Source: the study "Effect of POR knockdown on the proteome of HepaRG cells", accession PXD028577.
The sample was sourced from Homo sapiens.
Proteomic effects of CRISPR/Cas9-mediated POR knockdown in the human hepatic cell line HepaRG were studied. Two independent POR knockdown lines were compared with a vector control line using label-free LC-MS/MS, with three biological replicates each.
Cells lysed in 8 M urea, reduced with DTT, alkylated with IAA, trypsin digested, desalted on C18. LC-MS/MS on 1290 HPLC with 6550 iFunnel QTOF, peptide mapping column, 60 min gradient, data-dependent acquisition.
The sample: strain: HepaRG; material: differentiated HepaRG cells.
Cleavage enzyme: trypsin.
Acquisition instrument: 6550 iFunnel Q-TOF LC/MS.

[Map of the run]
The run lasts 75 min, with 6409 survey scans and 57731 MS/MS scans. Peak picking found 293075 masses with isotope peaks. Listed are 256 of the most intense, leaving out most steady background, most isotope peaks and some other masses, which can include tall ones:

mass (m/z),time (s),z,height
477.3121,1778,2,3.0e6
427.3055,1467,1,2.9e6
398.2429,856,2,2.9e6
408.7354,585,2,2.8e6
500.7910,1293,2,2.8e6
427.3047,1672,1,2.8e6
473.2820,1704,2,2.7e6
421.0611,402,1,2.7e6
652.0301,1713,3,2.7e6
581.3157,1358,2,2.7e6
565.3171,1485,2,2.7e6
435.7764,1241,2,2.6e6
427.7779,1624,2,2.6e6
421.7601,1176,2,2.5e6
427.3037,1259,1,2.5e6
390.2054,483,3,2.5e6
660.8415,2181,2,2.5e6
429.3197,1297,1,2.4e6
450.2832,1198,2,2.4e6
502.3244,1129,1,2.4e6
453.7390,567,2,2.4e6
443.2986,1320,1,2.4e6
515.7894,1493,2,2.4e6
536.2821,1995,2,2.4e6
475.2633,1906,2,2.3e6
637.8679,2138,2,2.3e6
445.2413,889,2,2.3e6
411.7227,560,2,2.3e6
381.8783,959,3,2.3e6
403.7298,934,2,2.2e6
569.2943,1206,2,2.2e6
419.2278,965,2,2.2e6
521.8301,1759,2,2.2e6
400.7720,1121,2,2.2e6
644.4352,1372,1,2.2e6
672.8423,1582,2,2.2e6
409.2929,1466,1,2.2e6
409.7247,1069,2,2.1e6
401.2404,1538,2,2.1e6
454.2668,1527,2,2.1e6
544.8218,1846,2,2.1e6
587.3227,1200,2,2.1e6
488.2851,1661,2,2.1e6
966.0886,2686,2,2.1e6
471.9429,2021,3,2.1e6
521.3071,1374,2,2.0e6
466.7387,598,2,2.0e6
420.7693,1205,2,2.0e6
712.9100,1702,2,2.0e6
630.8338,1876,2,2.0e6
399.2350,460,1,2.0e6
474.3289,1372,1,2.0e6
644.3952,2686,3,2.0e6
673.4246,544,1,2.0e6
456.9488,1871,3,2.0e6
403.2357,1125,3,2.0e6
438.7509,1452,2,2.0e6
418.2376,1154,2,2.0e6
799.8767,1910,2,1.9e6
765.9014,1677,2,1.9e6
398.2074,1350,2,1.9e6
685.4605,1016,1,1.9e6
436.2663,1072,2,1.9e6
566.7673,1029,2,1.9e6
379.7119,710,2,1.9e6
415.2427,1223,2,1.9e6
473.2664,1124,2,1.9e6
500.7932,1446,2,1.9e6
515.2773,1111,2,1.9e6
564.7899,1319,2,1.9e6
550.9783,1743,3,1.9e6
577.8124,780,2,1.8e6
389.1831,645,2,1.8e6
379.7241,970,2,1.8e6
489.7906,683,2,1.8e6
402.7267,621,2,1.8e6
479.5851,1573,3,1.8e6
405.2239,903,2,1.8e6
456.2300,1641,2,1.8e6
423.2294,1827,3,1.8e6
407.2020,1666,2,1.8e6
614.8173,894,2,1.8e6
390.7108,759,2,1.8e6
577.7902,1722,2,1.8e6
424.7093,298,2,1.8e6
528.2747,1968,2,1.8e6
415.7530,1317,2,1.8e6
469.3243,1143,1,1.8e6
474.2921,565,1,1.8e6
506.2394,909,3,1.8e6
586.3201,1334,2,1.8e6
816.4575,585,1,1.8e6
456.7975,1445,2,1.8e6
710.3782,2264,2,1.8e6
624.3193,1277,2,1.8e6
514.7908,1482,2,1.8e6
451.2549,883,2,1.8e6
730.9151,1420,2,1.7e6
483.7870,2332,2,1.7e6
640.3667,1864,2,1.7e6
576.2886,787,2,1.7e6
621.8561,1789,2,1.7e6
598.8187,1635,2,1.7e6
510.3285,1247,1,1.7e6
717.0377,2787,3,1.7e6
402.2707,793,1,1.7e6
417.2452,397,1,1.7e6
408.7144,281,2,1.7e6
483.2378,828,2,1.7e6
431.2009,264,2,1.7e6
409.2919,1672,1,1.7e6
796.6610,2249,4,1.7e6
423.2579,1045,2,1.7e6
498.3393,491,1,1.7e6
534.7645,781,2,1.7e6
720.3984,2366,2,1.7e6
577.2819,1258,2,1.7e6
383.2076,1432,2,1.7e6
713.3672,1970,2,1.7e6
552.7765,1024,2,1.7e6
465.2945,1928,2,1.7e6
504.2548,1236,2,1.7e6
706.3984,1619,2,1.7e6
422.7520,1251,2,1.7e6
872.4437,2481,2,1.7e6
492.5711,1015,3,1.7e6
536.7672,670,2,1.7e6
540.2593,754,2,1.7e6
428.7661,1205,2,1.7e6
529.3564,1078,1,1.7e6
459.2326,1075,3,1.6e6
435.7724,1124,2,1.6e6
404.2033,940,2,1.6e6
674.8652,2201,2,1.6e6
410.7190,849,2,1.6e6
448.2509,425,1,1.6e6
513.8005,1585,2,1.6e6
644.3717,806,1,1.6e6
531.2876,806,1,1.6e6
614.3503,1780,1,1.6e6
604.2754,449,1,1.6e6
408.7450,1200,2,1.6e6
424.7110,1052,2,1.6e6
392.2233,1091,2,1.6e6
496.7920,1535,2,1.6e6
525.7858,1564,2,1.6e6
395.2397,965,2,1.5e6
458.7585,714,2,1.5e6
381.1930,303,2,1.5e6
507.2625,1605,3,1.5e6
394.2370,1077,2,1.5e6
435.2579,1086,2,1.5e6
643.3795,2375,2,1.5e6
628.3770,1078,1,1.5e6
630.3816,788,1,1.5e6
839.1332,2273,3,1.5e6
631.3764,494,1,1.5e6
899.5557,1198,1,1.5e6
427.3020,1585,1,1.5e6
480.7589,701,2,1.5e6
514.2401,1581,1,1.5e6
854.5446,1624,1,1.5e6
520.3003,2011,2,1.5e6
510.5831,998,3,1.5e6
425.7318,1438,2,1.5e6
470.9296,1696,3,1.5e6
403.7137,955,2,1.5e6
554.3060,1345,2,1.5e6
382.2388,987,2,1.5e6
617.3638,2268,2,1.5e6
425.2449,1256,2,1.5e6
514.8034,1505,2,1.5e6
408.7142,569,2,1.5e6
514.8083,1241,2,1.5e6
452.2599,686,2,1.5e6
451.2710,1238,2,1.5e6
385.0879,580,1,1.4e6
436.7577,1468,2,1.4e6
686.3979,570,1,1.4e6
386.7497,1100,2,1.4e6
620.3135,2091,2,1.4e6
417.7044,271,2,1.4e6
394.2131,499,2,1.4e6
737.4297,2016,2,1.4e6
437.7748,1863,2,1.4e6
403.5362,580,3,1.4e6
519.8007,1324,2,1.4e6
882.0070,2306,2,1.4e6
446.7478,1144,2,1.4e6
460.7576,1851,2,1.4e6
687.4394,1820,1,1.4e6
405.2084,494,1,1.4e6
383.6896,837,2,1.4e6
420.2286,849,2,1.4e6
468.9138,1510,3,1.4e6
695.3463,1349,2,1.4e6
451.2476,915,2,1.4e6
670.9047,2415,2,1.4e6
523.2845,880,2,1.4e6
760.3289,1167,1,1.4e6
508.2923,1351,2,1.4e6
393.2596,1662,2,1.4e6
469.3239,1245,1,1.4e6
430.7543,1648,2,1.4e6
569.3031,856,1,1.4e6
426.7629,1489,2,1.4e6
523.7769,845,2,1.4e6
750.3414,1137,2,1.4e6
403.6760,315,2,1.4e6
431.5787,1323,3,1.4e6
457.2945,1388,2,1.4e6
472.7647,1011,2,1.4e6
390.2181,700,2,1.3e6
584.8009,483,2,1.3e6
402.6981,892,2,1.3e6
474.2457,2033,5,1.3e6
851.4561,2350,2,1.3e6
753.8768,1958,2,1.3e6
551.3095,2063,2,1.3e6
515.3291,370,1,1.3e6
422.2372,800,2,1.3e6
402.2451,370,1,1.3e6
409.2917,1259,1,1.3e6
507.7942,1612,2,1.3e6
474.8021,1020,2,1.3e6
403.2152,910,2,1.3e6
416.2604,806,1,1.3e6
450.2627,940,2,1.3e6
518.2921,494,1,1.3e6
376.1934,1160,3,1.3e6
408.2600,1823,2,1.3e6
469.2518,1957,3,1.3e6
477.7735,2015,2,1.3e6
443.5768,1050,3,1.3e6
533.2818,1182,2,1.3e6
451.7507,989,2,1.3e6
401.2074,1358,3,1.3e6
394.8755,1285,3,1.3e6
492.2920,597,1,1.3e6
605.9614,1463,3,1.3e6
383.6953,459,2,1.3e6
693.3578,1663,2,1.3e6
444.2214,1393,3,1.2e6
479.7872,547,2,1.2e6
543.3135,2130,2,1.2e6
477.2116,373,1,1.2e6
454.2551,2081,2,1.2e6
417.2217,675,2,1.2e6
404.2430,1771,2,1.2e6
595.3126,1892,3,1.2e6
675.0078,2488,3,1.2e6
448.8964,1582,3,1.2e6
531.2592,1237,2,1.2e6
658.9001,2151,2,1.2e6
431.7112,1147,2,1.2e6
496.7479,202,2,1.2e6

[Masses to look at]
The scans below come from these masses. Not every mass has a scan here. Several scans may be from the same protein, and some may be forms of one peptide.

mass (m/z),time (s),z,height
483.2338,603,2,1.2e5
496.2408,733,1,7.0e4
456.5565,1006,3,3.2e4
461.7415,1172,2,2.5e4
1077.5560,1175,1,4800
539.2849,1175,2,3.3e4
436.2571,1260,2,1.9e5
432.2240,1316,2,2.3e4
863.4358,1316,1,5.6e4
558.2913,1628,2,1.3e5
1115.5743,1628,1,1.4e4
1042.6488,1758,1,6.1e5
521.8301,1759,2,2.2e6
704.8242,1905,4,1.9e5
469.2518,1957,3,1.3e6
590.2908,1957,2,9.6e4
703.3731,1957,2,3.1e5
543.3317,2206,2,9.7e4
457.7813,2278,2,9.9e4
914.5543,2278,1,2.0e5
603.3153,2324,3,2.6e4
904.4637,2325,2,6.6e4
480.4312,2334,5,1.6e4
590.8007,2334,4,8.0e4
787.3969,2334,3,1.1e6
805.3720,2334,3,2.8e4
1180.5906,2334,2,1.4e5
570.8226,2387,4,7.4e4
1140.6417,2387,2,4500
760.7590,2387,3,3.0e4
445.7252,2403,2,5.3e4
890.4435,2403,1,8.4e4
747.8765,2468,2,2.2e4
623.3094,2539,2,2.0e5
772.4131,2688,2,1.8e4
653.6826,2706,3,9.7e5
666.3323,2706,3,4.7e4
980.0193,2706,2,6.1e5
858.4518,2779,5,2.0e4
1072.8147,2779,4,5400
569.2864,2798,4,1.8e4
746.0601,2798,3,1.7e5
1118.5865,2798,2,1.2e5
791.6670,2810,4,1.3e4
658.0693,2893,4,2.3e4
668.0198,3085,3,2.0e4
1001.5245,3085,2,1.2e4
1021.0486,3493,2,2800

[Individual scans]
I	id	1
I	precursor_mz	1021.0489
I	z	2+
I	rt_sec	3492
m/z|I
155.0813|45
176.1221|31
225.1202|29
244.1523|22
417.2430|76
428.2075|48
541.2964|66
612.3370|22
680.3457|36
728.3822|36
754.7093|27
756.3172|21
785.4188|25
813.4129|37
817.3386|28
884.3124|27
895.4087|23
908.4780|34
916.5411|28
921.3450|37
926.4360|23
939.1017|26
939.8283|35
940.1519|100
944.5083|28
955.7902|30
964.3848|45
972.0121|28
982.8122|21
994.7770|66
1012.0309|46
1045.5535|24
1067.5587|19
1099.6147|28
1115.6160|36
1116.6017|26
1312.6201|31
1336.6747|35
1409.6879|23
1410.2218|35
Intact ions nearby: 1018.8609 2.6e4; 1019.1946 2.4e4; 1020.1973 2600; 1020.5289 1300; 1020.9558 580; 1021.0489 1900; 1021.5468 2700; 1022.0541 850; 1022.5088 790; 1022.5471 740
Best match: (carb)-AAELIANSLATAGDGLIELR (confidence 40%) / another sequence or form (confidence 60%)
From: Prohibitin 1 (PHB1, P35232), if the peptide is right
Explained peaks:
* 417.2430 = y3
* 1115.6160 = y11
* 428.2075 = b4
* 541.2964 = b5
* 612.3370 = b6
* 813.4129 = b8
* 908.4780 = b9-18
* 785.4188 = a8
* 1012.0309 = precursor-18^2

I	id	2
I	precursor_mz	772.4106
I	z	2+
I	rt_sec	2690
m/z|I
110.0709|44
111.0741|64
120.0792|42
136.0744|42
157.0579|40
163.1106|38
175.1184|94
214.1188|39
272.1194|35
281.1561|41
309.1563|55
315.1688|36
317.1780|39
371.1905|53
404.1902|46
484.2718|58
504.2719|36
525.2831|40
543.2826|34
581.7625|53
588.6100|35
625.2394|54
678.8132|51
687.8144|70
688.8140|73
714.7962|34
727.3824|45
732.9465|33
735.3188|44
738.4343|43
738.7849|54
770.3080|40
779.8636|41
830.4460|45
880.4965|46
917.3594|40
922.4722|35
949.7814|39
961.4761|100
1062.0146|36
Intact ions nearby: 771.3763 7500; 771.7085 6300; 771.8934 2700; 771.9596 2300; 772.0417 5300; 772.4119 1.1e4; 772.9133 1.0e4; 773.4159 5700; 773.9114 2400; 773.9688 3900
Best match: (carb)-DIVLVAYSALGSHR (confidence 25%) / another sequence or form (confidence 75%)
From: Aldo-keto reductase family 1 member C1 (AKR1C1, Q04828) (or a close relative), if the peptide is right
Explained peaks:
* 175.1184 = y1
* 727.3824 = y7
* 961.4761 = y9
* 272.1194 = b2
* 371.1905 = b3
* 484.2718 = b4
* 110.0709 = imm H
* 136.0744 = imm Y

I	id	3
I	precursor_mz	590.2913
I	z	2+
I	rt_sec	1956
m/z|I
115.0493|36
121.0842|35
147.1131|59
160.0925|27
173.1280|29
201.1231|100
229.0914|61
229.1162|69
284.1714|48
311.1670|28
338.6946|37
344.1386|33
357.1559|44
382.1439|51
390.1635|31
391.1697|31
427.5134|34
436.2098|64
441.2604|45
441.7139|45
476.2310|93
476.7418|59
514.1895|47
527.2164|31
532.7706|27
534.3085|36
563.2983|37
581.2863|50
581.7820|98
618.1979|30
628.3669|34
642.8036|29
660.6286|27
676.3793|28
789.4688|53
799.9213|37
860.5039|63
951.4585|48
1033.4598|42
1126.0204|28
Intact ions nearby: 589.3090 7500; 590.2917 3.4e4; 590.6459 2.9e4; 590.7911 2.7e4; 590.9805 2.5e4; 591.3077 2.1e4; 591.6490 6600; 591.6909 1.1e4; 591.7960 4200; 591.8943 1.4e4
Best match: DIAC(cam)WIHHK (confidence 95%)
From: Cathepsin D (CTSD, P07339)
Explained peaks:
* 147.1131 = y1
* 284.1714 = y2
* 534.3085 = y4
* 951.4585 = y7
* 476.2310 = y7^2
* 532.7706 = y8^2
* 229.1162 = b2
* 1033.4598 = b8
* 201.1231 = a2
* 581.2863 = precursor-18^2
* 581.7820 = precursor-17^2

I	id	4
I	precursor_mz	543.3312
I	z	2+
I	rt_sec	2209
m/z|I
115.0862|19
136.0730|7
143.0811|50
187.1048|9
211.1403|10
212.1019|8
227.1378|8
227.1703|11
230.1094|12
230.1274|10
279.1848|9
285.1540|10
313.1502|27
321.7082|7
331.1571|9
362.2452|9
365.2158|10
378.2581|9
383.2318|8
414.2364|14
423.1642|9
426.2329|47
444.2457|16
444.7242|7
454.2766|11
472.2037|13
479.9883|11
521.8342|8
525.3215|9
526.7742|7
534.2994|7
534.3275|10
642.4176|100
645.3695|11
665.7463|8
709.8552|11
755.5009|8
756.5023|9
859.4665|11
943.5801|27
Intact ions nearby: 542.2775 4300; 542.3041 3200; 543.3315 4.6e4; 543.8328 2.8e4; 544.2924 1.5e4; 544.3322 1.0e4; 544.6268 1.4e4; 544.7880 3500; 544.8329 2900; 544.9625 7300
Best match: (carb)-VSTLPAITLK (confidence 40%) / another sequence or form (confidence 60%)
From: Cathepsin D (CTSD, P07339), if the peptide is right
Explained peaks:
* 642.4176 = y6
* 321.7082 = y6^2
* 755.5009 = y7
* 378.2581 = y7^2
* 943.5801 = y9
* 143.0811 = b1
* 230.1094 = b2
* 331.1571 = b3
* 444.2457 = b4
* 212.1019 = b2-18
* 313.1502 = b3-18
* 426.2329 = b4-18
* 115.0862 = a1
* 534.3275 = precursor-18^2

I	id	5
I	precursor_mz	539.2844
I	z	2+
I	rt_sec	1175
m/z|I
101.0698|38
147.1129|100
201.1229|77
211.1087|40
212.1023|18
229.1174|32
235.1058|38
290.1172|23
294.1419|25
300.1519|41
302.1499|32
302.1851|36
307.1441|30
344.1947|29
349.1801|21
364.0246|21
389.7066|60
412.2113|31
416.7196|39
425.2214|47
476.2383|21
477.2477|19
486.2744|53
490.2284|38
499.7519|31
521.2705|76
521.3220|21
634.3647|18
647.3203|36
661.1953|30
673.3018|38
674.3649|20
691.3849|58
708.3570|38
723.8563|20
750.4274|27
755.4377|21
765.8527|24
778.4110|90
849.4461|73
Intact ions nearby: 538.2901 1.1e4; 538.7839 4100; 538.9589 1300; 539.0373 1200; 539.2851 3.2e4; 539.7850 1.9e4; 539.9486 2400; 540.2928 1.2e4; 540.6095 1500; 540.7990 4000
Best match: EVASGLTLC(cam)K (confidence 99%)
From: Cathepsin D (CTSD, P07339)
Explained peaks:
* 147.1129 = y1
* 307.1441 = y2
* 521.2705 = y4
* 634.3647 = y5
* 691.3849 = y6
* 778.4110 = y7
* 389.7066 = y7^2
* 849.4461 = y8
* 425.2214 = y8^2
* 229.1174 = b2
* 300.1519 = b3
* 290.1172 = y2-17
* 674.3649 = y6-17
* 416.7196 = y8-17^2
* 211.1087 = b2-18
* 201.1229 = a2

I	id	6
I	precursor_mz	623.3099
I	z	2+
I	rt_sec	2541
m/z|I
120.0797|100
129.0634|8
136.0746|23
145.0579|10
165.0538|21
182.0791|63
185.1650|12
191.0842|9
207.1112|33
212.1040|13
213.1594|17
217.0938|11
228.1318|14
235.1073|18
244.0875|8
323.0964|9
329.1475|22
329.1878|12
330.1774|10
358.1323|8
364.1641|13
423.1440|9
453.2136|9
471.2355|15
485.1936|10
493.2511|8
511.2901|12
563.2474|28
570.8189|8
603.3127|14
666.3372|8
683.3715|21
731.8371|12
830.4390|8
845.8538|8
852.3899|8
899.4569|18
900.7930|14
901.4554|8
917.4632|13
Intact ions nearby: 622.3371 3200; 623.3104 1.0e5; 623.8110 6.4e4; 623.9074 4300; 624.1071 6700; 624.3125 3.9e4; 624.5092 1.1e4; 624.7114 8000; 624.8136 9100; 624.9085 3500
Best match: LVDQNIFSFY (confidence 99%)
From: Cathepsin D (CTSD, P07339)
Explained peaks:
* 182.0791 = y1
* 329.1475 = y2
* 563.2474 = y4
* 213.1594 = b2
* 683.3715 = b6
* 830.4390 = b7
* 917.4632 = b8
* 666.3372 = b6-17
* 899.4569 = b8-18
* 185.1650 = a2
* 207.1112 = int FS-28
* 228.1318 = int NI
* 235.1073 = int FS
* 358.1323 = int DQN
* 120.0797 = imm F
* 136.0746 = imm Y

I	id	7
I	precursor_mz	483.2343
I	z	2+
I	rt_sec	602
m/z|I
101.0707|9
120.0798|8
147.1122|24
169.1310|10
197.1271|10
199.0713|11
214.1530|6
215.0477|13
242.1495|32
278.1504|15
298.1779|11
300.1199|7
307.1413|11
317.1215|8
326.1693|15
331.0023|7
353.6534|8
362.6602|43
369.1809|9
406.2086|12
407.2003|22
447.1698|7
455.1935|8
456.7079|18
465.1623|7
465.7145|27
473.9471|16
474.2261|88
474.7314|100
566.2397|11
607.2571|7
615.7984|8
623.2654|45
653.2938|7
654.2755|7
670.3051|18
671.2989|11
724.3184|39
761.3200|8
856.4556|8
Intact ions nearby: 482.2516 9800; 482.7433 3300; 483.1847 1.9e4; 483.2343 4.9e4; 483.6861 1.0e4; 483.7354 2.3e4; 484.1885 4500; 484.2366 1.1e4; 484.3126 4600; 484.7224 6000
Best match: QLTSEEMK (confidence 95%)
From: Aldo-keto reductase family 1 member C1 (AKR1C1, Q04828) (or a close relative)
Explained peaks:
* 147.1122 = y1
* 278.1504 = y2
* 407.2003 = y3
* 623.2654 = y5
* 724.3184 = y6
* 362.6602 = y6^2
* 242.1495 = b2
* 353.6534 = y6-18^2
* 326.1693 = b3-17
* 670.3051 = b6-18
* 671.2989 = b6-17
* 101.0707 = a1
* 214.1530 = a2
* 474.2261 = precursor-18^2
* 447.1698 = int TSEE
* 474.7314 = precursor-18^2 M+1

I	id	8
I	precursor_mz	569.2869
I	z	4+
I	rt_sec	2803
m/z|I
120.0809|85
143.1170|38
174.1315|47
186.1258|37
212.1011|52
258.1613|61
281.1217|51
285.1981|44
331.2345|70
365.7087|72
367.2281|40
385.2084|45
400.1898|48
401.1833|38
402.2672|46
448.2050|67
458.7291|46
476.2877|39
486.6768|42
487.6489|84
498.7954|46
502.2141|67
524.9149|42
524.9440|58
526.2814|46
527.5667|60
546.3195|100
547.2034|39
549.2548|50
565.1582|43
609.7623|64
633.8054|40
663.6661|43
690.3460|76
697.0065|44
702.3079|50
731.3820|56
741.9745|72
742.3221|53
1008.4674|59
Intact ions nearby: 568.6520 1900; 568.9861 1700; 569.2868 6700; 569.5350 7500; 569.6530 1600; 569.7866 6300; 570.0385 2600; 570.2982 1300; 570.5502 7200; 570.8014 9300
Best match: unknown

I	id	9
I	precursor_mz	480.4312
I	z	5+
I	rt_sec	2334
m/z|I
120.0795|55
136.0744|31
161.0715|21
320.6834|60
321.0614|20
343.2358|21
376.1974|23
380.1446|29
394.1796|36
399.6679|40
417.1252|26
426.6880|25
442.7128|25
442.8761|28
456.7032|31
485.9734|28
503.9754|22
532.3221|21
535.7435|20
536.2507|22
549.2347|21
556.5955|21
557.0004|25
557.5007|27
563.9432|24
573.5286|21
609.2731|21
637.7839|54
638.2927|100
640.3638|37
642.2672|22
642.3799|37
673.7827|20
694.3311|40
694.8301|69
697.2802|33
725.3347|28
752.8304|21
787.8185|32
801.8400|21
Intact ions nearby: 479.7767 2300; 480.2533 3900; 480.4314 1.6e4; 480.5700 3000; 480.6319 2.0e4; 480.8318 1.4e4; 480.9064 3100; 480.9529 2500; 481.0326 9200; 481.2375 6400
Best match: no confident match

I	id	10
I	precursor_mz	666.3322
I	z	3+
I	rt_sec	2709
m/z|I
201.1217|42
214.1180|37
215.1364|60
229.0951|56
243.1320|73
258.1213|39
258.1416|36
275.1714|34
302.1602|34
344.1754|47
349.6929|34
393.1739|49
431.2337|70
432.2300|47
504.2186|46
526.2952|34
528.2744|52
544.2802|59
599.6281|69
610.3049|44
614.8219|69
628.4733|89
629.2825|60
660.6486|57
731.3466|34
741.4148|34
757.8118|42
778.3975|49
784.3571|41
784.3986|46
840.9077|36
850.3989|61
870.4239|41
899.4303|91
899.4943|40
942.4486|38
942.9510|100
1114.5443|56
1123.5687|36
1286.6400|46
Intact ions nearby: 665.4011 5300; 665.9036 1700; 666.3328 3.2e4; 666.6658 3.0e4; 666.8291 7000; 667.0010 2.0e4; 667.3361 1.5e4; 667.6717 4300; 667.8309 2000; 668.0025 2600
Best match: ISVNNVLPVFDNLMQQK + a calcium ion in place of two protons (+37.947 Da) (site open) (confidence 40%) / another sequence or form (confidence 60%)
From: Cathepsin D (CTSD, P07339), if the peptide is right
Explained peaks:
* 275.1714 = y2
* 629.2825 = y10^2
* 599.6281 = y15^3
* 942.4486 = y16^2
* 201.1217 = b2
* 528.2744 = b5
* 258.1416 = y2-17
* 660.6486 = precursor-17^3

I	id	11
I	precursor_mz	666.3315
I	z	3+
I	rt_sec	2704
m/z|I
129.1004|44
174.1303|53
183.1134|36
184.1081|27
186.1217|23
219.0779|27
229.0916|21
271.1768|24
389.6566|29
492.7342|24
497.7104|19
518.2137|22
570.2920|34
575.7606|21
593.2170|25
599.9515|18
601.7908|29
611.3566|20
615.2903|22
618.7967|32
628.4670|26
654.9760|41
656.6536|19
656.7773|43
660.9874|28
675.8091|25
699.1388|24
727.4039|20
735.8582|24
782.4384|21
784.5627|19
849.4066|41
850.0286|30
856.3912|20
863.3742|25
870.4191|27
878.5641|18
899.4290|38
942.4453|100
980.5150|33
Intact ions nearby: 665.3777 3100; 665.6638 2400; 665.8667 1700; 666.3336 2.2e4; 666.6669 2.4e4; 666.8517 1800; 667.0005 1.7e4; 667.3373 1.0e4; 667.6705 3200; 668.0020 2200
Best match: no peptide assigned

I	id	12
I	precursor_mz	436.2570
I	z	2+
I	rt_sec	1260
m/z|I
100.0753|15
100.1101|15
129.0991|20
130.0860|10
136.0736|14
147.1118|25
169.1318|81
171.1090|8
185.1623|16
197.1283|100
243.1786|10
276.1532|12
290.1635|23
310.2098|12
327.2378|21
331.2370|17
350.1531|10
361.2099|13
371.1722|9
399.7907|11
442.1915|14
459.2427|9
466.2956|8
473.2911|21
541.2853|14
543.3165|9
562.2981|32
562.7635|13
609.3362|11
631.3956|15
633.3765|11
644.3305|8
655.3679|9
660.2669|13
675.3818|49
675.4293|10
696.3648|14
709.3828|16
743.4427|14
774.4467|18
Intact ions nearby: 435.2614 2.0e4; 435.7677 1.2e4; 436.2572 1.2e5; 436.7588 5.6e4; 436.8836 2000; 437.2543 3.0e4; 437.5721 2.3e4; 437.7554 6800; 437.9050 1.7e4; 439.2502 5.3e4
Best match: PVLC(cam)ALAK (confidence 95%)
From: Aldo-keto reductase family 1 member C1 (AKR1C1, Q04828) (or a close relative)
Explained peaks:
* 147.1118 = y1
* 331.2370 = y3
* 562.2981 = y5
* 675.3818 = y6
* 774.4467 = y7
* 197.1283 = b2
* 310.2098 = b3
* 541.2853 = b5
* 130.0860 = y1-17
* 169.1318 = a2

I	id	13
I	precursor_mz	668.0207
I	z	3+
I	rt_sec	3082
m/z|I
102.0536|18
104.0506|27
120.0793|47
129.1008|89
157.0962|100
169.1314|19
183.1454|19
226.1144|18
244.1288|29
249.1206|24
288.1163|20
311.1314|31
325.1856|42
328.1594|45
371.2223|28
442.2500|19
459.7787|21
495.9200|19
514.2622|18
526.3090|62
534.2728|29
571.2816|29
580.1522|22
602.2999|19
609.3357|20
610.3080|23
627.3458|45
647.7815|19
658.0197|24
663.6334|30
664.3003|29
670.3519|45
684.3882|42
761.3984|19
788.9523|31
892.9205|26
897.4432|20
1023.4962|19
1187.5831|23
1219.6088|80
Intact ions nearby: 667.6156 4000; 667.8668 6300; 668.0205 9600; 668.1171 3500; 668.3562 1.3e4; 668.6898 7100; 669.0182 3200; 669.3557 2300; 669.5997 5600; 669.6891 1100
Best match: (carb)-ISVNNVLPVFDNLMQQK (confidence 90%)
From: Cathepsin D (CTSD, P07339)
Explained peaks:
* 534.2728 = y4
* 761.3984 = y6
* 1023.4962 = y8
* 1219.6088 = y10
* 610.3080 = y10^2
* 157.0962 = b1
* 244.1288 = b2
* 571.2816 = b5
* 670.3519 = b6
* 226.1144 = b2-18
* 325.1856 = b3-18
* 129.1008 = a1
* 328.1594 = int VNN
* 104.0506 = imm M
* 120.0793 = imm F

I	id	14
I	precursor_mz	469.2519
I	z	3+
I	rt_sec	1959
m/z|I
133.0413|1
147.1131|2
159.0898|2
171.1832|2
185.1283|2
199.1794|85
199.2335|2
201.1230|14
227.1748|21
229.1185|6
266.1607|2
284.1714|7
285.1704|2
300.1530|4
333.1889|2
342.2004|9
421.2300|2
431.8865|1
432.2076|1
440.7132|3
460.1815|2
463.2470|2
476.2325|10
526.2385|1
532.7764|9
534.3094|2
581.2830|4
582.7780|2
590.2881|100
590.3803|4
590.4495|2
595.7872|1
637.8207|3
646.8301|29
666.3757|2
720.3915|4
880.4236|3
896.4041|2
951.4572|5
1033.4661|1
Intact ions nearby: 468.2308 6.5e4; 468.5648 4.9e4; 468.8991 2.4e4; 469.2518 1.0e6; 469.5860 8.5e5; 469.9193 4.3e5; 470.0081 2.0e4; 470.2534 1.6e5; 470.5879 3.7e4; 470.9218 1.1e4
Relative to scan 3, the neutral mass is about 226.17 Da heavier. The two peak together, so the shorter may have broken off the longer in the ion source. Shared peaks include scan 3's y1, y2, y4, y7, y7^2 and y8^2.
Best match: LLDIAC(cam)WIHHK (confidence 99%)
From: Cathepsin D (CTSD, P07339)
Explained peaks:
* 147.1131 = y1
* 284.1714 = y2
* 421.2300 = y3
* 534.3094 = y4
* 720.3915 = y5
* 880.4236 = y6
* 440.7132 = y6^2
* 951.4572 = y7
* 476.2325 = y7^2
* 532.7764 = y8^2
* 590.2881 = y9^2
* 646.8301 = y10^2
* 227.1748 = b2
* 342.2004 = b3
* 266.1607 = y2-18
* 581.2830 = y9-18^2
* 637.8207 = y10-18^2
* 199.1794 = a2
* 463.2470 = precursor-18^3
* 185.1283 = int IA
* 201.1230 = int LD-28
* 229.1185 = int LD
* 300.1530 = int DIA
* 460.1815 = int DIAC(cam)
* 133.0413 = imm C(cam)
* 159.0898 = imm W

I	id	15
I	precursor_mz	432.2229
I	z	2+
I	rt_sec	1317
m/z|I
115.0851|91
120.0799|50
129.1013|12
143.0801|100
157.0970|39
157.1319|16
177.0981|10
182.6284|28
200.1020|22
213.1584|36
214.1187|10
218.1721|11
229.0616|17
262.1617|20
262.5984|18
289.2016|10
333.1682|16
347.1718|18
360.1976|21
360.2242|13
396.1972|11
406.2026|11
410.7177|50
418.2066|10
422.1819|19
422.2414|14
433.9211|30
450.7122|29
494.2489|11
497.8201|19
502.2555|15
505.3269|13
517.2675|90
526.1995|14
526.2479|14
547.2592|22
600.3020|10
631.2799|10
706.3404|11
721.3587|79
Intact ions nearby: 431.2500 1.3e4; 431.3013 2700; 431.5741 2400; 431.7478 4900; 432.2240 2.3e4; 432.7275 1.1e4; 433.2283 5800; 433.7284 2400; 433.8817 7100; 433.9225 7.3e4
Best match: (carb)-VGFAEAAR (confidence 90%)
From: Cathepsin D (CTSD, P07339)
Explained peaks:
* 517.2675 = y5
* 721.3587 = y7
* 143.0801 = b1
* 200.1020 = b2
* 347.1718 = b3
* 418.2066 = b4
* 547.2592 = b5
* 115.0851 = a1
* 120.0799 = imm F

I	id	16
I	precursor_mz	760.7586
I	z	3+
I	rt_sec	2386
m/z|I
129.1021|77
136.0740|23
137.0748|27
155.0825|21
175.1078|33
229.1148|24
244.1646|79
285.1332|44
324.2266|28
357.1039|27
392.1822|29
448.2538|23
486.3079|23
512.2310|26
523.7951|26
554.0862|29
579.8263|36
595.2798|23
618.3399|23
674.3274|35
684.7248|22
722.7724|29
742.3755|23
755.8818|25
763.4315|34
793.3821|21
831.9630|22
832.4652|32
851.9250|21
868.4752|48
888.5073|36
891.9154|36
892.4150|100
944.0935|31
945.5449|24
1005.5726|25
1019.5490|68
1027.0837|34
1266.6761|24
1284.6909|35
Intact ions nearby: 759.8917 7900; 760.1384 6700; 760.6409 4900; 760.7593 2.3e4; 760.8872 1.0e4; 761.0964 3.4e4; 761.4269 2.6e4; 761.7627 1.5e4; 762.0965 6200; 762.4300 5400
Best match: DLYLIHFPVSVKPGEEVIPK (confidence 90%)
From: Aldo-keto reductase family 1 member C1 (AKR1C1, Q04828) (or a close relative)
Explained peaks:
* 244.1646 = y2
* 868.4752 = y8
* 763.4315 = y14^2
* 831.9630 = y15^2
* 888.5073 = y16^2
* 684.7248 = y18^3
* 229.1148 = b2
* 392.1822 = b3
* 618.3399 = b5
* 1284.6909 = b11
* 129.1021 = y1-18
* 1266.6761 = b11-18
* 512.2310 = int PGEEV
* 136.0740 = imm Y
* 832.4652 = y15^2 M+1

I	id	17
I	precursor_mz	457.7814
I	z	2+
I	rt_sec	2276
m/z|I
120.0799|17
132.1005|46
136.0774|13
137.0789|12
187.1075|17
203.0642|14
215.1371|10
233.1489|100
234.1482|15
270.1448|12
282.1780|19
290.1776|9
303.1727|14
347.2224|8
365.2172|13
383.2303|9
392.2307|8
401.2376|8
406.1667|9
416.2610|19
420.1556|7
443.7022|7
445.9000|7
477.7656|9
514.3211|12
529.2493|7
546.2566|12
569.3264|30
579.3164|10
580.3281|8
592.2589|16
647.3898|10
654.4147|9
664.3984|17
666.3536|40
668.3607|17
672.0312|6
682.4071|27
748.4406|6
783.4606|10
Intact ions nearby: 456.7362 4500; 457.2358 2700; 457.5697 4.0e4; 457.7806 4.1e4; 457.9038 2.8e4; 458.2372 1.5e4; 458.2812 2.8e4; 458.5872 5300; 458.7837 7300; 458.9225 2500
Best match: VSTLPAITL (confidence 99%)
From: Cathepsin D (CTSD, P07339)
Explained peaks:
* 132.1005 = y1
* 233.1489 = y2
* 514.3211 = y5
* 187.1075 = b2
* 401.2376 = b4
* 569.3264 = b6
* 682.4071 = b7
* 783.4606 = b8
* 215.1371 = y2-18
* 270.1448 = b3-18
* 383.2303 = b4-18
* 664.3984 = b7-18
* 654.4147 = a7
* 282.1780 = int LPA

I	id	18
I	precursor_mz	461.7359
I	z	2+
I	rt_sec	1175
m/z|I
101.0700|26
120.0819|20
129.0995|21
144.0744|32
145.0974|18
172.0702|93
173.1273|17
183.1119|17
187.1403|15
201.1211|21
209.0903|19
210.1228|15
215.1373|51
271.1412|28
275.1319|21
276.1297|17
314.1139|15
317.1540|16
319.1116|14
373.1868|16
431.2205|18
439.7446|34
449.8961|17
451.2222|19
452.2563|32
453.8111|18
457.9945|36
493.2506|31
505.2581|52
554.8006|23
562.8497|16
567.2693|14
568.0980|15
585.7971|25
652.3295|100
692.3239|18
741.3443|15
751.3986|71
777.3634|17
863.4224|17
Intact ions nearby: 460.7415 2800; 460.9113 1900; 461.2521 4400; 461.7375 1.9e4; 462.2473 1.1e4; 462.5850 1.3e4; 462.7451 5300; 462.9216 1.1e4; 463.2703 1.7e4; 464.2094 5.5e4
Best match: no peptide assigned

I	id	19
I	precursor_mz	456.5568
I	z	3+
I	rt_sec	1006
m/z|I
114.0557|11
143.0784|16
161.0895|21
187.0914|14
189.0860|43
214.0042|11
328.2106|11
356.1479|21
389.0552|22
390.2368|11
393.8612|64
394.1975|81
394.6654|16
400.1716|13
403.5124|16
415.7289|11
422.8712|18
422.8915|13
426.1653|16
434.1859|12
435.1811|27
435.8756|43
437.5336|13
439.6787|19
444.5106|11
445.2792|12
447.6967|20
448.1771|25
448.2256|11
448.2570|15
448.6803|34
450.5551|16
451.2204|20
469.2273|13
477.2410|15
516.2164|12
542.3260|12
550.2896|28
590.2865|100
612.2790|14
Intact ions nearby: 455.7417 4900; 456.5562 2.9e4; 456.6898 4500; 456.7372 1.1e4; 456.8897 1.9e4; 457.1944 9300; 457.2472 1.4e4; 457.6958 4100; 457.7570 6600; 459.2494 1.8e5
Best match: TSPEELVNDHAR (confidence 90%)
From: Sperm protein associated with the nucleus on the X chromosome C (SPANXC, Q9NY87) (or a close relative)
Explained peaks:
* 612.2790 = y5
* 477.2410 = y8^2
* 590.2865 = y10^2
* 393.8612 = y10^3
* 422.8712 = y11^3
* 189.0860 = b2
* 161.0895 = a2
* 450.5551 = precursor-18^3
* 356.1479 = int PEE
* 469.2273 = int PEEL
* 394.1975 = y10^3 M+1

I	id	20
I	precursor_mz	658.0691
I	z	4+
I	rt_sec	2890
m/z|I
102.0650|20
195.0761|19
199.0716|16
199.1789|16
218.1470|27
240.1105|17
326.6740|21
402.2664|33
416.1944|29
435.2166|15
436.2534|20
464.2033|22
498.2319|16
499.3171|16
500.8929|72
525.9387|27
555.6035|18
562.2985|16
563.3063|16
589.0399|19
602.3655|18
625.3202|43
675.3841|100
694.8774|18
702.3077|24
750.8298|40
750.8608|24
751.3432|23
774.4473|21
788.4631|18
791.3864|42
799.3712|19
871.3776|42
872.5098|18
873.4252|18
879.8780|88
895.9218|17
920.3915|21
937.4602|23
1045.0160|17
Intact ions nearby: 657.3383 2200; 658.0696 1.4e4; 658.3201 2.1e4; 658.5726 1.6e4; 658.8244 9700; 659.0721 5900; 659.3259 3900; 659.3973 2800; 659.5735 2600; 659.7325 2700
Best match: EEPWVDPNSPVLLEDPVLC(cam)ALAK + a calcium ion in place of two protons (+37.947 Da) (site open) (confidence 40%) / another sequence or form (confidence 60%)
From: Aldo-keto reductase family 1 member C1 (AKR1C1, Q04828) (or a close relative), if the peptide is right
Explained peaks:
* 218.1470 = y2
* 402.2664 = y4
* 562.2985 = y5
* 675.3841 = y6
* 774.4473 = y7
* 436.2534 = y8^2
* 937.4602 = y17^2
* 416.1944 = int C(cam)ALA
* 498.2319 = int PWVD

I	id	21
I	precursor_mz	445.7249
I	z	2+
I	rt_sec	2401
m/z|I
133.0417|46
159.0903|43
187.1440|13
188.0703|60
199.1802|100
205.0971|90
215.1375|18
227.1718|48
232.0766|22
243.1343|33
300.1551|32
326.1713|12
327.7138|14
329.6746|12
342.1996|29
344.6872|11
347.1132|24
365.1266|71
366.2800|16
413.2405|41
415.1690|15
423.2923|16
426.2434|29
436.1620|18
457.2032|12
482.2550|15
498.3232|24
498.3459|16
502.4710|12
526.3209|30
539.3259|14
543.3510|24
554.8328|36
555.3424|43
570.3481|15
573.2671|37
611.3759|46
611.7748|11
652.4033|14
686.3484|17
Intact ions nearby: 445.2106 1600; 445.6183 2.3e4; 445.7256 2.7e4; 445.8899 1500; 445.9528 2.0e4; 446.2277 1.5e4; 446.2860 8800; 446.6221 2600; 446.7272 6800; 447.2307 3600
Compared with scan 14, this peptide measures about 515.30 Da lighter. Recurring here: that scan's b2 and b3. Moved by the same mass: scan 14's y5 to 205.0971 (y1 here), y6 to 365.1266 (y2 here), y7 to 436.1620 (y3 here).
Best match: LLDIAC(cam)W (confidence 95%)
From: Cathepsin D (CTSD, P07339)
Explained peaks:
* 205.0971 = y1
* 365.1266 = y2
* 436.1620 = y3
* 227.1718 = b2
* 342.1996 = b3
* 526.3209 = b5
* 686.3484 = b6
* 347.1132 = y2-18
* 199.1802 = a2
* 498.3232 = a5
* 300.1551 = int DIA
* 133.0417 = imm C(cam)
* 159.0903 = imm W

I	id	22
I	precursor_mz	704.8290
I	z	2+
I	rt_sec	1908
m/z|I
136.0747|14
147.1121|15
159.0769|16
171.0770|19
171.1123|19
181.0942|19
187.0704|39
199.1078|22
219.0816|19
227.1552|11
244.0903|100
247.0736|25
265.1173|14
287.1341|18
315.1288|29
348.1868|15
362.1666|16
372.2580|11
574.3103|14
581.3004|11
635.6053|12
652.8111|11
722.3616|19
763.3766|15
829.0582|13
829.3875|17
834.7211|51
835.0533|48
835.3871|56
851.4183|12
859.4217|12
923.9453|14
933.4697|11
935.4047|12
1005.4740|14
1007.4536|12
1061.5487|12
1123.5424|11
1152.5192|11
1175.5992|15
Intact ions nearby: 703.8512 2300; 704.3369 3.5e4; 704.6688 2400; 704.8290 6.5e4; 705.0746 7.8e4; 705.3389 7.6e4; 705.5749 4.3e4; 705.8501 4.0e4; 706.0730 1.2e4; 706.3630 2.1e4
Best match: unknown

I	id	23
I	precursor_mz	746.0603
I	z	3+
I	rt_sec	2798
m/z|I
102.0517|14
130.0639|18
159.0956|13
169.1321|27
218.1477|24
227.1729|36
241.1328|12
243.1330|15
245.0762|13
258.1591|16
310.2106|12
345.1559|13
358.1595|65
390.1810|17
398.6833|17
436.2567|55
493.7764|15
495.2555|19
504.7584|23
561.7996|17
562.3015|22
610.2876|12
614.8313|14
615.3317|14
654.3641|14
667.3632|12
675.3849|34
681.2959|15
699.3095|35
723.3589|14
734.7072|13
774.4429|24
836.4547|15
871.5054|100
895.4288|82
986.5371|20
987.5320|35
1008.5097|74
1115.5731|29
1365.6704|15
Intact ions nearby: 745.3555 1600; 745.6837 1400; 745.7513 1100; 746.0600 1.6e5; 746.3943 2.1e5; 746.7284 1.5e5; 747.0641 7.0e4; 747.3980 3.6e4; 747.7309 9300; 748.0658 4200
Against scan 12, the neutral mass is about 1364.66 Da heavier. Recurring here: that scan's y5, y6 and y7.
Best match: WVDPNSPVLLEDPVLC(cam)ALAK (confidence 99%)
From: Aldo-keto reductase family 1 member C1 (AKR1C1, Q04828) (or a close relative)
Explained peaks:
* 218.1477 = y2
* 562.3015 = y5
* 675.3849 = y6
* 774.4429 = y7
* 871.5054 = y8
* 436.2567 = y8^2
* 986.5371 = y9
* 493.7764 = y9^2
* 1115.5731 = y10
* 614.8313 = y11^2
* 699.3095 = b6
* 895.4288 = b8
* 1008.5097 = b9
* 1365.6704 = b12
* 681.2959 = b6-18
* 258.1591 = a2
* 227.1729 = int LL
* 243.1330 = int LE
* 245.0762 = int ED
* 310.2106 = int PVL
* 345.1559 = int LC(cam)A
* 358.1595 = int LED
* 495.2555 = int PNSPV
* 654.3641 = int PVLC(cam)AL
* 667.3632 = int PVLLED
* 615.3317 = y11^2 M+1

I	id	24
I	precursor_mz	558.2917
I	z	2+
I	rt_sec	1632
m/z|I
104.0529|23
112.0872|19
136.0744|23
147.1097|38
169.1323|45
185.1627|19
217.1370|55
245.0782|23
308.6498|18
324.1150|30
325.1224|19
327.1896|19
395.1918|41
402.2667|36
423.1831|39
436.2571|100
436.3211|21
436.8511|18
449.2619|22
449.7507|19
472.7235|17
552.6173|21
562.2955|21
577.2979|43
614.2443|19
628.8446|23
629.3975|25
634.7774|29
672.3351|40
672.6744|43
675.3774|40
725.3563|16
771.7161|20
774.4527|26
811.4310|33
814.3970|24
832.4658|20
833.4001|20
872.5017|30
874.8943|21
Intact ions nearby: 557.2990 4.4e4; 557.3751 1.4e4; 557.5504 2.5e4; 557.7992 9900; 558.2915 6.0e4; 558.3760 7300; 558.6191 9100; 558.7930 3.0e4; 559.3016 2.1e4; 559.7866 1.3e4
Relative to scan 12, this peptide measures about 244.07 Da heavier. Recurring here: that scan's y1, y5, y6 and y7.
Best match: EDPVLC(cam)ALAK (confidence 99%)
From: Aldo-keto reductase family 1 member C1 (AKR1C1, Q04828) (or a close relative)
Explained peaks:
* 147.1097 = y1
* 402.2667 = y4
* 562.2955 = y5
* 675.3774 = y6
* 774.4527 = y7
* 436.2571 = y8^2
* 245.0782 = b2
* 324.1150 = b3-18
* 423.1831 = b4-18

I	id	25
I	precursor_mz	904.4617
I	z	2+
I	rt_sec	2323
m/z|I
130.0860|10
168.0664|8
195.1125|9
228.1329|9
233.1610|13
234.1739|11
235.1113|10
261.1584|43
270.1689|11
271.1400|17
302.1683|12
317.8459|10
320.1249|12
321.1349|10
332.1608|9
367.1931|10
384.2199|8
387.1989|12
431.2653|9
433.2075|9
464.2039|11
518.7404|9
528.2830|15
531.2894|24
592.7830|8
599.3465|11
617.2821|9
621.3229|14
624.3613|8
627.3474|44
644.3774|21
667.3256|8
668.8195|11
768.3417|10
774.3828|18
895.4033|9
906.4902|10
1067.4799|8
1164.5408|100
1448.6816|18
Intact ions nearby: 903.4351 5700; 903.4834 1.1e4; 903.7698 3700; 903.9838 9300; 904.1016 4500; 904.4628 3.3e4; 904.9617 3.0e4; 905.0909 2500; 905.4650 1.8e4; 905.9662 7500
Best match: LFVGNLPADITEDEFK (confidence 90%)
From: Splicing factor, proline- and glutamine-rich (SFPQ, P23246)
Explained peaks:
* 768.3417 = y6
* 1067.4799 = y9
* 1164.5408 = y10
* 1448.6816 = y13
* 774.3828 = y14^2
* 261.1584 = b2
* 531.2894 = b5
* 644.3774 = b6
* 130.0860 = y1-17
* 627.3474 = b6-17
* 233.1610 = a2
* 228.1329 = int NL
* 271.1400 = int VGN
* 384.2199 = int VGNL

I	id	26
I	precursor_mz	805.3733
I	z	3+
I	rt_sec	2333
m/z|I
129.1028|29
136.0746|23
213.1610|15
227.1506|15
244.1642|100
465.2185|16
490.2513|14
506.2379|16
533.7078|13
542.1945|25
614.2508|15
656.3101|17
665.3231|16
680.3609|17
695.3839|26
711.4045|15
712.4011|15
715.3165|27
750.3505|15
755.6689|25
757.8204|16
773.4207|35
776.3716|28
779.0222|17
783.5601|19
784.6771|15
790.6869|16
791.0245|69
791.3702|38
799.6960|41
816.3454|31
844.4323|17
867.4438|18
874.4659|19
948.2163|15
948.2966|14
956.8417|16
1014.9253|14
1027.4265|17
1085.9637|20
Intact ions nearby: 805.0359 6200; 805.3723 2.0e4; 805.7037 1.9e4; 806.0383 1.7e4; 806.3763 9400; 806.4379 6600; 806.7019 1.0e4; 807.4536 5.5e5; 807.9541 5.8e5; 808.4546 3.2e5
Best match: LNDGHFM(ox)PVLGFGTYAPAEVPK with a calcium ion in place of two protons (+37.947 Da) (unlocalised) (confidence 25%) / another sequence or form (confidence 75%)
From: Aldo-keto reductase family 1 member C1 (AKR1C1, Q04828) (or a close relative), if the peptide is right
Explained peaks:
* 244.1642 = y2
* 711.4045 = y7
* 874.4659 = y8
* 773.4207 = y15^2
* 1085.9637 = b20^2
* 129.1028 = y1-18
* 1027.4265 = b19-18^2
* 799.6960 = precursor-17^3
* 136.0746 = imm Y

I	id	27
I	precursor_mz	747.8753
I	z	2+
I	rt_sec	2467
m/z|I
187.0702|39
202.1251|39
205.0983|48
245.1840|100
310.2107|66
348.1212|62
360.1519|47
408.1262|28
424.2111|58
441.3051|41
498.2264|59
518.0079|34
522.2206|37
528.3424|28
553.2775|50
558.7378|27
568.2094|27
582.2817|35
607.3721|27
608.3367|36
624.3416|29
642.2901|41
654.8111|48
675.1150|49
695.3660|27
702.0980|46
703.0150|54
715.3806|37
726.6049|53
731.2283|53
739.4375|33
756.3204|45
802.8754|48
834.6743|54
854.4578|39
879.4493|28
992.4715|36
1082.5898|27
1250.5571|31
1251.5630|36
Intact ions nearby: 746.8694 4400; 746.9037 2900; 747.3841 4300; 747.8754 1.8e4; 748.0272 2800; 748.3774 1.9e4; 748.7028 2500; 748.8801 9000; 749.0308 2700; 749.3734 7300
Best match: EEPWVDPNSPVLL (confidence 80%) / another sequence or form (confidence 20%)
From: Aldo-keto reductase family 1 member C1 (AKR1C1, Q04828) (or a close relative), if the peptide is right
Explained peaks:
* 245.1840 = y2
* 441.3051 = y4
* 528.3424 = y5
* 739.4375 = y7
* 854.4578 = y8
* 756.3204 = b6
* 1250.5571 = b11
* 1251.5630 = b11 M+1

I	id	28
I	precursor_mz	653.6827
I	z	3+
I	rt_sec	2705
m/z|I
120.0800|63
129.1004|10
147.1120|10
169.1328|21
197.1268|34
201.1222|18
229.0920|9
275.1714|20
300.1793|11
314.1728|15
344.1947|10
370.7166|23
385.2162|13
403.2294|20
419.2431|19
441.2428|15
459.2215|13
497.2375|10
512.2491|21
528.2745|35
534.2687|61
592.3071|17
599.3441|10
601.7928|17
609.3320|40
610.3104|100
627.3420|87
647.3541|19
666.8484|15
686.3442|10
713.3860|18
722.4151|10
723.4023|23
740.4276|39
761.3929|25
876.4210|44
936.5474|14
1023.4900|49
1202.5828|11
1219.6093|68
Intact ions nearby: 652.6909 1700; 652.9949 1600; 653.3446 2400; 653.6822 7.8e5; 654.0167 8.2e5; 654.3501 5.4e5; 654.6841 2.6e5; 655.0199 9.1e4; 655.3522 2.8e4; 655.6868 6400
Against scan 13, the neutral mass is about 43.01 Da lighter. Shared peaks include scan 13's y4, y6, y8, y10 and y10^2. Moved by the same mass: scan 13's b5 to 528.2745, b6 to 627.3420.
Best match: ISVNNVLPVFDNLMQQK (confidence 99%)
From: Cathepsin D (CTSD, P07339)
Explained peaks:
* 147.1120 = y1
* 275.1714 = y2
* 403.2294 = y3
* 534.2687 = y4
* 647.3541 = y5
* 761.3929 = y6
* 876.4210 = y7
* 1023.4900 = y8
* 512.2491 = y8^2
* 1219.6093 = y10
* 610.3104 = y10^2
* 666.8484 = y11^2
* 201.1222 = b2
* 528.2745 = b5
* 627.3420 = b6
* 740.4276 = b7
* 936.5474 = b9
* 129.1004 = y1-18
* 385.2162 = y3-18
* 1202.5828 = y10-17
* 601.7928 = y10-17^2
* 609.3320 = b6-18
* 722.4151 = b7-18
* 723.4023 = b7-17
* 169.1328 = int PV-28
* 197.1268 = int PV
* 229.0920 = int NN
* 344.1947 = int PVF
* 441.2428 = int NNVL
* 459.2215 = int PVFD
* 686.3442 = int PVFDNL
* 120.0800 = imm F

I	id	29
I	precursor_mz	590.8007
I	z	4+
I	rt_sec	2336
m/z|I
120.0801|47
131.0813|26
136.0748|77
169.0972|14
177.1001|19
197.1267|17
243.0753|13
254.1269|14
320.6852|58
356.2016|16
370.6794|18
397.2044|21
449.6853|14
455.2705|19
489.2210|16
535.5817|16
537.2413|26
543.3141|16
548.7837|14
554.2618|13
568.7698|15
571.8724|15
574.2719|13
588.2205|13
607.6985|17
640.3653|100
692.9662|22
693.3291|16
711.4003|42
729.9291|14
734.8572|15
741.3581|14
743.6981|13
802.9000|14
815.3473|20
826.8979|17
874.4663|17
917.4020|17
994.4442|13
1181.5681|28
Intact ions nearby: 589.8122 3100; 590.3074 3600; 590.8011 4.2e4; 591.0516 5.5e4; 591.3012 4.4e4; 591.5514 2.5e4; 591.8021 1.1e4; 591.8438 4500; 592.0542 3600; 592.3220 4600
Best match: LNDGHFMPVLGFGTYAPAEVPK (confidence 90%)
From: Aldo-keto reductase family 1 member C1 (AKR1C1, Q04828) (or a close relative)
Explained peaks:
* 543.3141 = y5
* 640.3653 = y6
* 320.6852 = y6^2
* 711.4003 = y7
* 356.2016 = y7^2
* 874.4663 = y8
* 537.2413 = b5
* 815.3473 = b7
* 1181.5681 = b11
* 693.3291 = b13^2
* 994.4442 = b9-17
* 554.2618 = b10-17^2
* 734.8572 = b14-18^2
* 169.0972 = int AP
* 197.1267 = int PV
* 397.2044 = int PAEV
* 120.0801 = imm F
* 136.0748 = imm Y

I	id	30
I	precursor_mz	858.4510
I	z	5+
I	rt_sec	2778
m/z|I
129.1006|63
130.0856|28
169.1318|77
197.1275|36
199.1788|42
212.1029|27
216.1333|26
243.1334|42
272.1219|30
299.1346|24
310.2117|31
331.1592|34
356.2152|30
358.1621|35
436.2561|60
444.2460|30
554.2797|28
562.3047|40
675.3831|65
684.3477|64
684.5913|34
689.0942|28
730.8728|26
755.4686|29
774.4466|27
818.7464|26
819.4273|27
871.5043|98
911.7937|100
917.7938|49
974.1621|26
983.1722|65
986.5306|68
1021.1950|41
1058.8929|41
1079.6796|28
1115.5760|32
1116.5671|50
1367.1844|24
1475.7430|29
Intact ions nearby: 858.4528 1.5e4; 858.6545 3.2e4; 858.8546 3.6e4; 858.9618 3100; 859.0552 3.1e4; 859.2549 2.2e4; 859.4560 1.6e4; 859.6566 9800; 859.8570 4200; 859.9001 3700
Compared with scan 23, this peptide measures about 2052.06 Da heavier. Shared peaks include scan 23's y5, y6, y7, y8, y8^2, y9 and y10.
Best match: SKDIVLVAYSALGSHREEPWVDPNSPVLLEDPVLC(cam)ALAK (confidence 90%)
From: Aldo-keto reductase family 1 member C1 (AKR1C1, Q04828) (or a close relative)
Explained peaks:
* 562.3047 = y5
* 675.3831 = y6
* 774.4466 = y7
* 871.5043 = y8
* 436.2561 = y8^2
* 986.5306 = y9
* 1115.5760 = y10
* 216.1333 = b2
* 331.1592 = b3
* 444.2460 = b4
* 755.4686 = b7
* 917.7938 = b25^3
* 983.1722 = b27^3
* 129.1006 = y1-18
* 130.0856 = y1-17
* 1367.1844 = b25-18^2
* 169.1318 = int PV-28
* 197.1275 = int PV
* 212.1029 = int PN
* 243.1334 = int LE
* 299.1346 = int PNS
* 310.2117 = int PVL
* 356.2152 = int LLE
* 358.1621 = int LED

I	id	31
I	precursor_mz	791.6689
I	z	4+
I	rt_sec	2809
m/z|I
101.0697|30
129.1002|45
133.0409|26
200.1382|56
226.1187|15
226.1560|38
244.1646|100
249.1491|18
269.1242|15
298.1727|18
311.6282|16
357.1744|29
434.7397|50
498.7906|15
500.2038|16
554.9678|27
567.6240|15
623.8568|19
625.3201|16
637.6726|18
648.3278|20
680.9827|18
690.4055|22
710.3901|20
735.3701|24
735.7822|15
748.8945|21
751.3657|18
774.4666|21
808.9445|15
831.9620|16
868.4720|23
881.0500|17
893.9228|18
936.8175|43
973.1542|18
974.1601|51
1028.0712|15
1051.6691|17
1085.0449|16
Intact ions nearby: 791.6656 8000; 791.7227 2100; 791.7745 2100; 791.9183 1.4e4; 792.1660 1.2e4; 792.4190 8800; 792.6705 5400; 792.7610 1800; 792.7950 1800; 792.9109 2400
Best match: NLQLDYVDLYLIHFPVSVKPGEEVIPK plus a potassium ion in place of a proton (+37.956 Da), site not determined (confidence 40%) / another sequence or form (confidence 60%)
From: Aldo-keto reductase family 1 member C1 (AKR1C1, Q04828) (or a close relative), if the peptide is right
Explained peaks:
* 244.1646 = y2
* 868.4720 = y8
* 434.7397 = y8^2
* 498.7906 = y9^2
* 831.9620 = y15^2
* 554.9678 = y15^3
* 936.8175 = y24^3
* 974.1601 = b25^3
* 129.1002 = y1-18
* 226.1560 = y2-18
* 200.1382 = a2
* 101.0697 = imm Q

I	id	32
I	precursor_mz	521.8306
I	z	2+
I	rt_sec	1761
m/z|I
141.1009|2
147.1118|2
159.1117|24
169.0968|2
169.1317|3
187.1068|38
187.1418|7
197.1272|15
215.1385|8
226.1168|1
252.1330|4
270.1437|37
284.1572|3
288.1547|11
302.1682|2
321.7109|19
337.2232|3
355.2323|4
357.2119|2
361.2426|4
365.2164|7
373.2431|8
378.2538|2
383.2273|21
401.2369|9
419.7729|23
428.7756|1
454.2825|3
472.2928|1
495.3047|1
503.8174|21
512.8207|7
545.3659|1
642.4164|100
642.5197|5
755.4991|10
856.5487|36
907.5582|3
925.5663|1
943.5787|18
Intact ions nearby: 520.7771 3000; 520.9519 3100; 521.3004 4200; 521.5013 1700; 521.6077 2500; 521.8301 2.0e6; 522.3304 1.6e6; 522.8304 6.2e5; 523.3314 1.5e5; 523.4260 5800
Against scan 17, this peptide measures about 128.10 Da heavier. Shared peaks include that scan's b2 and b4. Shifted by that mass: scan 17's y2 to 361.2426 (y3 here), y5 to 642.4164 (y6 here).
Best match: VSTLPAITLK (confidence 99%)
From: Cathepsin D (CTSD, P07339)
Explained peaks:
* 147.1118 = y1
* 361.2426 = y3
* 545.3659 = y5
* 642.4164 = y6
* 321.7109 = y6^2
* 755.4991 = y7
* 378.2538 = y7^2
* 856.5487 = y8
* 428.7756 = y8^2
* 943.5787 = y9
* 472.2928 = y9^2
* 187.1068 = b2
* 288.1547 = b3
* 401.2369 = b4
* 419.7729 = y8-18^2
* 925.5663 = y9-18
* 169.0968 = b2-18
* 270.1437 = b3-18
* 383.2273 = b4-18
* 159.1117 = a2
* 373.2431 = a4
* 512.8207 = precursor-18^2
* 187.1418 = int TL-28
* 197.1272 = int TL-18
* 215.1385 = int TL
* 284.1572 = int STL-18
* 302.1682 = int STL

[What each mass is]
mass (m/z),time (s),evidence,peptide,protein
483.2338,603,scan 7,QLTSEEMK,AKR1C1 (or a close relative)
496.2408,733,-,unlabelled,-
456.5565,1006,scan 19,TSPEELVNDHAR,SPANXC (or a close relative)
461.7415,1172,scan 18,unlabelled,-
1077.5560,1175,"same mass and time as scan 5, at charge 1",EVASGLTLC(cam)K,CTSD
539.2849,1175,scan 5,EVASGLTLC(cam)K,CTSD
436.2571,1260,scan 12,PVLC(cam)ALAK,AKR1C1 (or a close relative)
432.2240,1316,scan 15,(carb)-VGFAEAAR,CTSD
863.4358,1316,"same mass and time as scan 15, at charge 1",(carb)-VGFAEAAR,CTSD
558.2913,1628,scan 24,EDPVLC(cam)ALAK,AKR1C1 (or a close relative)
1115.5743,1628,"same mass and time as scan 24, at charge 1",EDPVLC(cam)ALAK,AKR1C1 (or a close relative)
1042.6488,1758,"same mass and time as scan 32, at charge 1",VSTLPAITLK,CTSD
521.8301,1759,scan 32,VSTLPAITLK,CTSD
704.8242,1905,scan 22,unlabelled,-
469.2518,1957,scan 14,LLDIAC(cam)WIHHK,CTSD
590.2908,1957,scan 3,DIAC(cam)WIHHK,CTSD
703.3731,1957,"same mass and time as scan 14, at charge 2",LLDIAC(cam)WIHHK,CTSD
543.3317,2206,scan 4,(carb)-VSTLPAITLK (only a guess),"CTSD, if the peptide is right"
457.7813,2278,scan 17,VSTLPAITL,CTSD
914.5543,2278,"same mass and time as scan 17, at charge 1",VSTLPAITL,CTSD
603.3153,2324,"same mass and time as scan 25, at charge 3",LFVGNLPADITEDEFK,SFPQ
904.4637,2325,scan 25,LFVGNLPADITEDEFK,SFPQ
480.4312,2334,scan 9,unlabelled,-
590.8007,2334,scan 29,LNDGHFMPVLGFGTYAPAEVPK,AKR1C1 (or a close relative)
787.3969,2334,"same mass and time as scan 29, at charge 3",LNDGHFMPVLGFGTYAPAEVPK,AKR1C1 (or a close relative)
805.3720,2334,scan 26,LNDGHFM(ox)PVLGFGTYAPAEVPK + a calcium ion in place of two protons (+37.947 Da) (site open) (only a guess),"AKR1C1 (or a close relative), if the peptide is right"
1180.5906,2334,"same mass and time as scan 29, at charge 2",LNDGHFMPVLGFGTYAPAEVPK,AKR1C1 (or a close relative)
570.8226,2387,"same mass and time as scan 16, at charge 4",DLYLIHFPVSVKPGEEVIPK,AKR1C1 (or a close relative)
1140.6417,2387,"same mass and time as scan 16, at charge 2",DLYLIHFPVSVKPGEEVIPK,AKR1C1 (or a close relative)
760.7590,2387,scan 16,DLYLIHFPVSVKPGEEVIPK,AKR1C1 (or a close relative)
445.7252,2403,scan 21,LLDIAC(cam)W,CTSD
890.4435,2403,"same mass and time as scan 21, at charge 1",LLDIAC(cam)W,CTSD
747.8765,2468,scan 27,EEPWVDPNSPVLL (uncertain),"AKR1C1 (or a close relative), if the peptide is right"
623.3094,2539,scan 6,LVDQNIFSFY,CTSD
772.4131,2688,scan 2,(carb)-DIVLVAYSALGSHR (only a guess),"AKR1C1 (or a close relative), if the peptide is right"
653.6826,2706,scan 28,ISVNNVLPVFDNLMQQK,CTSD
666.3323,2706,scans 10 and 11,"ISVNNVLPVFDNLMQQK, carrying a calcium ion in place of two protons (+37.947 Da) at an undetermined site (only a guess)","CTSD, if the peptide is right"
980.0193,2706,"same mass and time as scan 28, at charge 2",ISVNNVLPVFDNLMQQK,CTSD
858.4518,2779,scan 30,SKDIVLVAYSALGSHREEPWVDPNSPVLLEDPVLC(cam)ALAK,AKR1C1 (or a close relative)
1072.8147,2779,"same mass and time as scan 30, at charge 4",SKDIVLVAYSALGSHREEPWVDPNSPVLLEDPVLC(cam)ALAK,AKR1C1 (or a close relative)
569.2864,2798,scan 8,unlabelled,-
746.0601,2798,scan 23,WVDPNSPVLLEDPVLC(cam)ALAK,AKR1C1 (or a close relative)
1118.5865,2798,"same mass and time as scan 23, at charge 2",WVDPNSPVLLEDPVLC(cam)ALAK,AKR1C1 (or a close relative)
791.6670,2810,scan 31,NLQLDYVDLYLIHFPVSVKPGEEVIPK with a potassium ion in place of a proton (+37.956 Da) (unlocalised) (only a guess),"AKR1C1 (or a close relative), if the peptide is right"
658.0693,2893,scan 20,EEPWVDPNSPVLLEDPVLC(cam)ALAK with a calcium ion in place of two protons (+37.947 Da) (unlocalised) (only a guess),"AKR1C1 (or a close relative), if the peptide is right"
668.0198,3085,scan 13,(carb)-ISVNNVLPVFDNLMQQK,CTSD
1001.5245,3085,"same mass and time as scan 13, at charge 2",(carb)-ISVNNVLPVFDNLMQQK,CTSD
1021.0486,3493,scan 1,(carb)-AAELIANSLATAGDGLIELR (only a guess),"PHB1, if the peptide is right"

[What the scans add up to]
- Scans 3, 5, 6, 13, 14, 15, 17, 21, 28 and 32: 9 peptides of Cathepsin D (CTSD, P07339). These scans cover residues 112-122, 206-232, 278-287, 332-341 and 404-411 of its 412 residues. Scans 4 and 10 may belong here too.
- Scans 7, 12, 16, 23, 24, 29 and 30: 7 peptides of Aldo-keto reductase family 1 member C1 (AKR1C1, Q04828). These scans cover residues 10-31, 112-131, 208-246 and 287-294 of its 323 residues. Each could also come from a close relative. Scans 2, 20, 26, 27 and 31 may belong here too.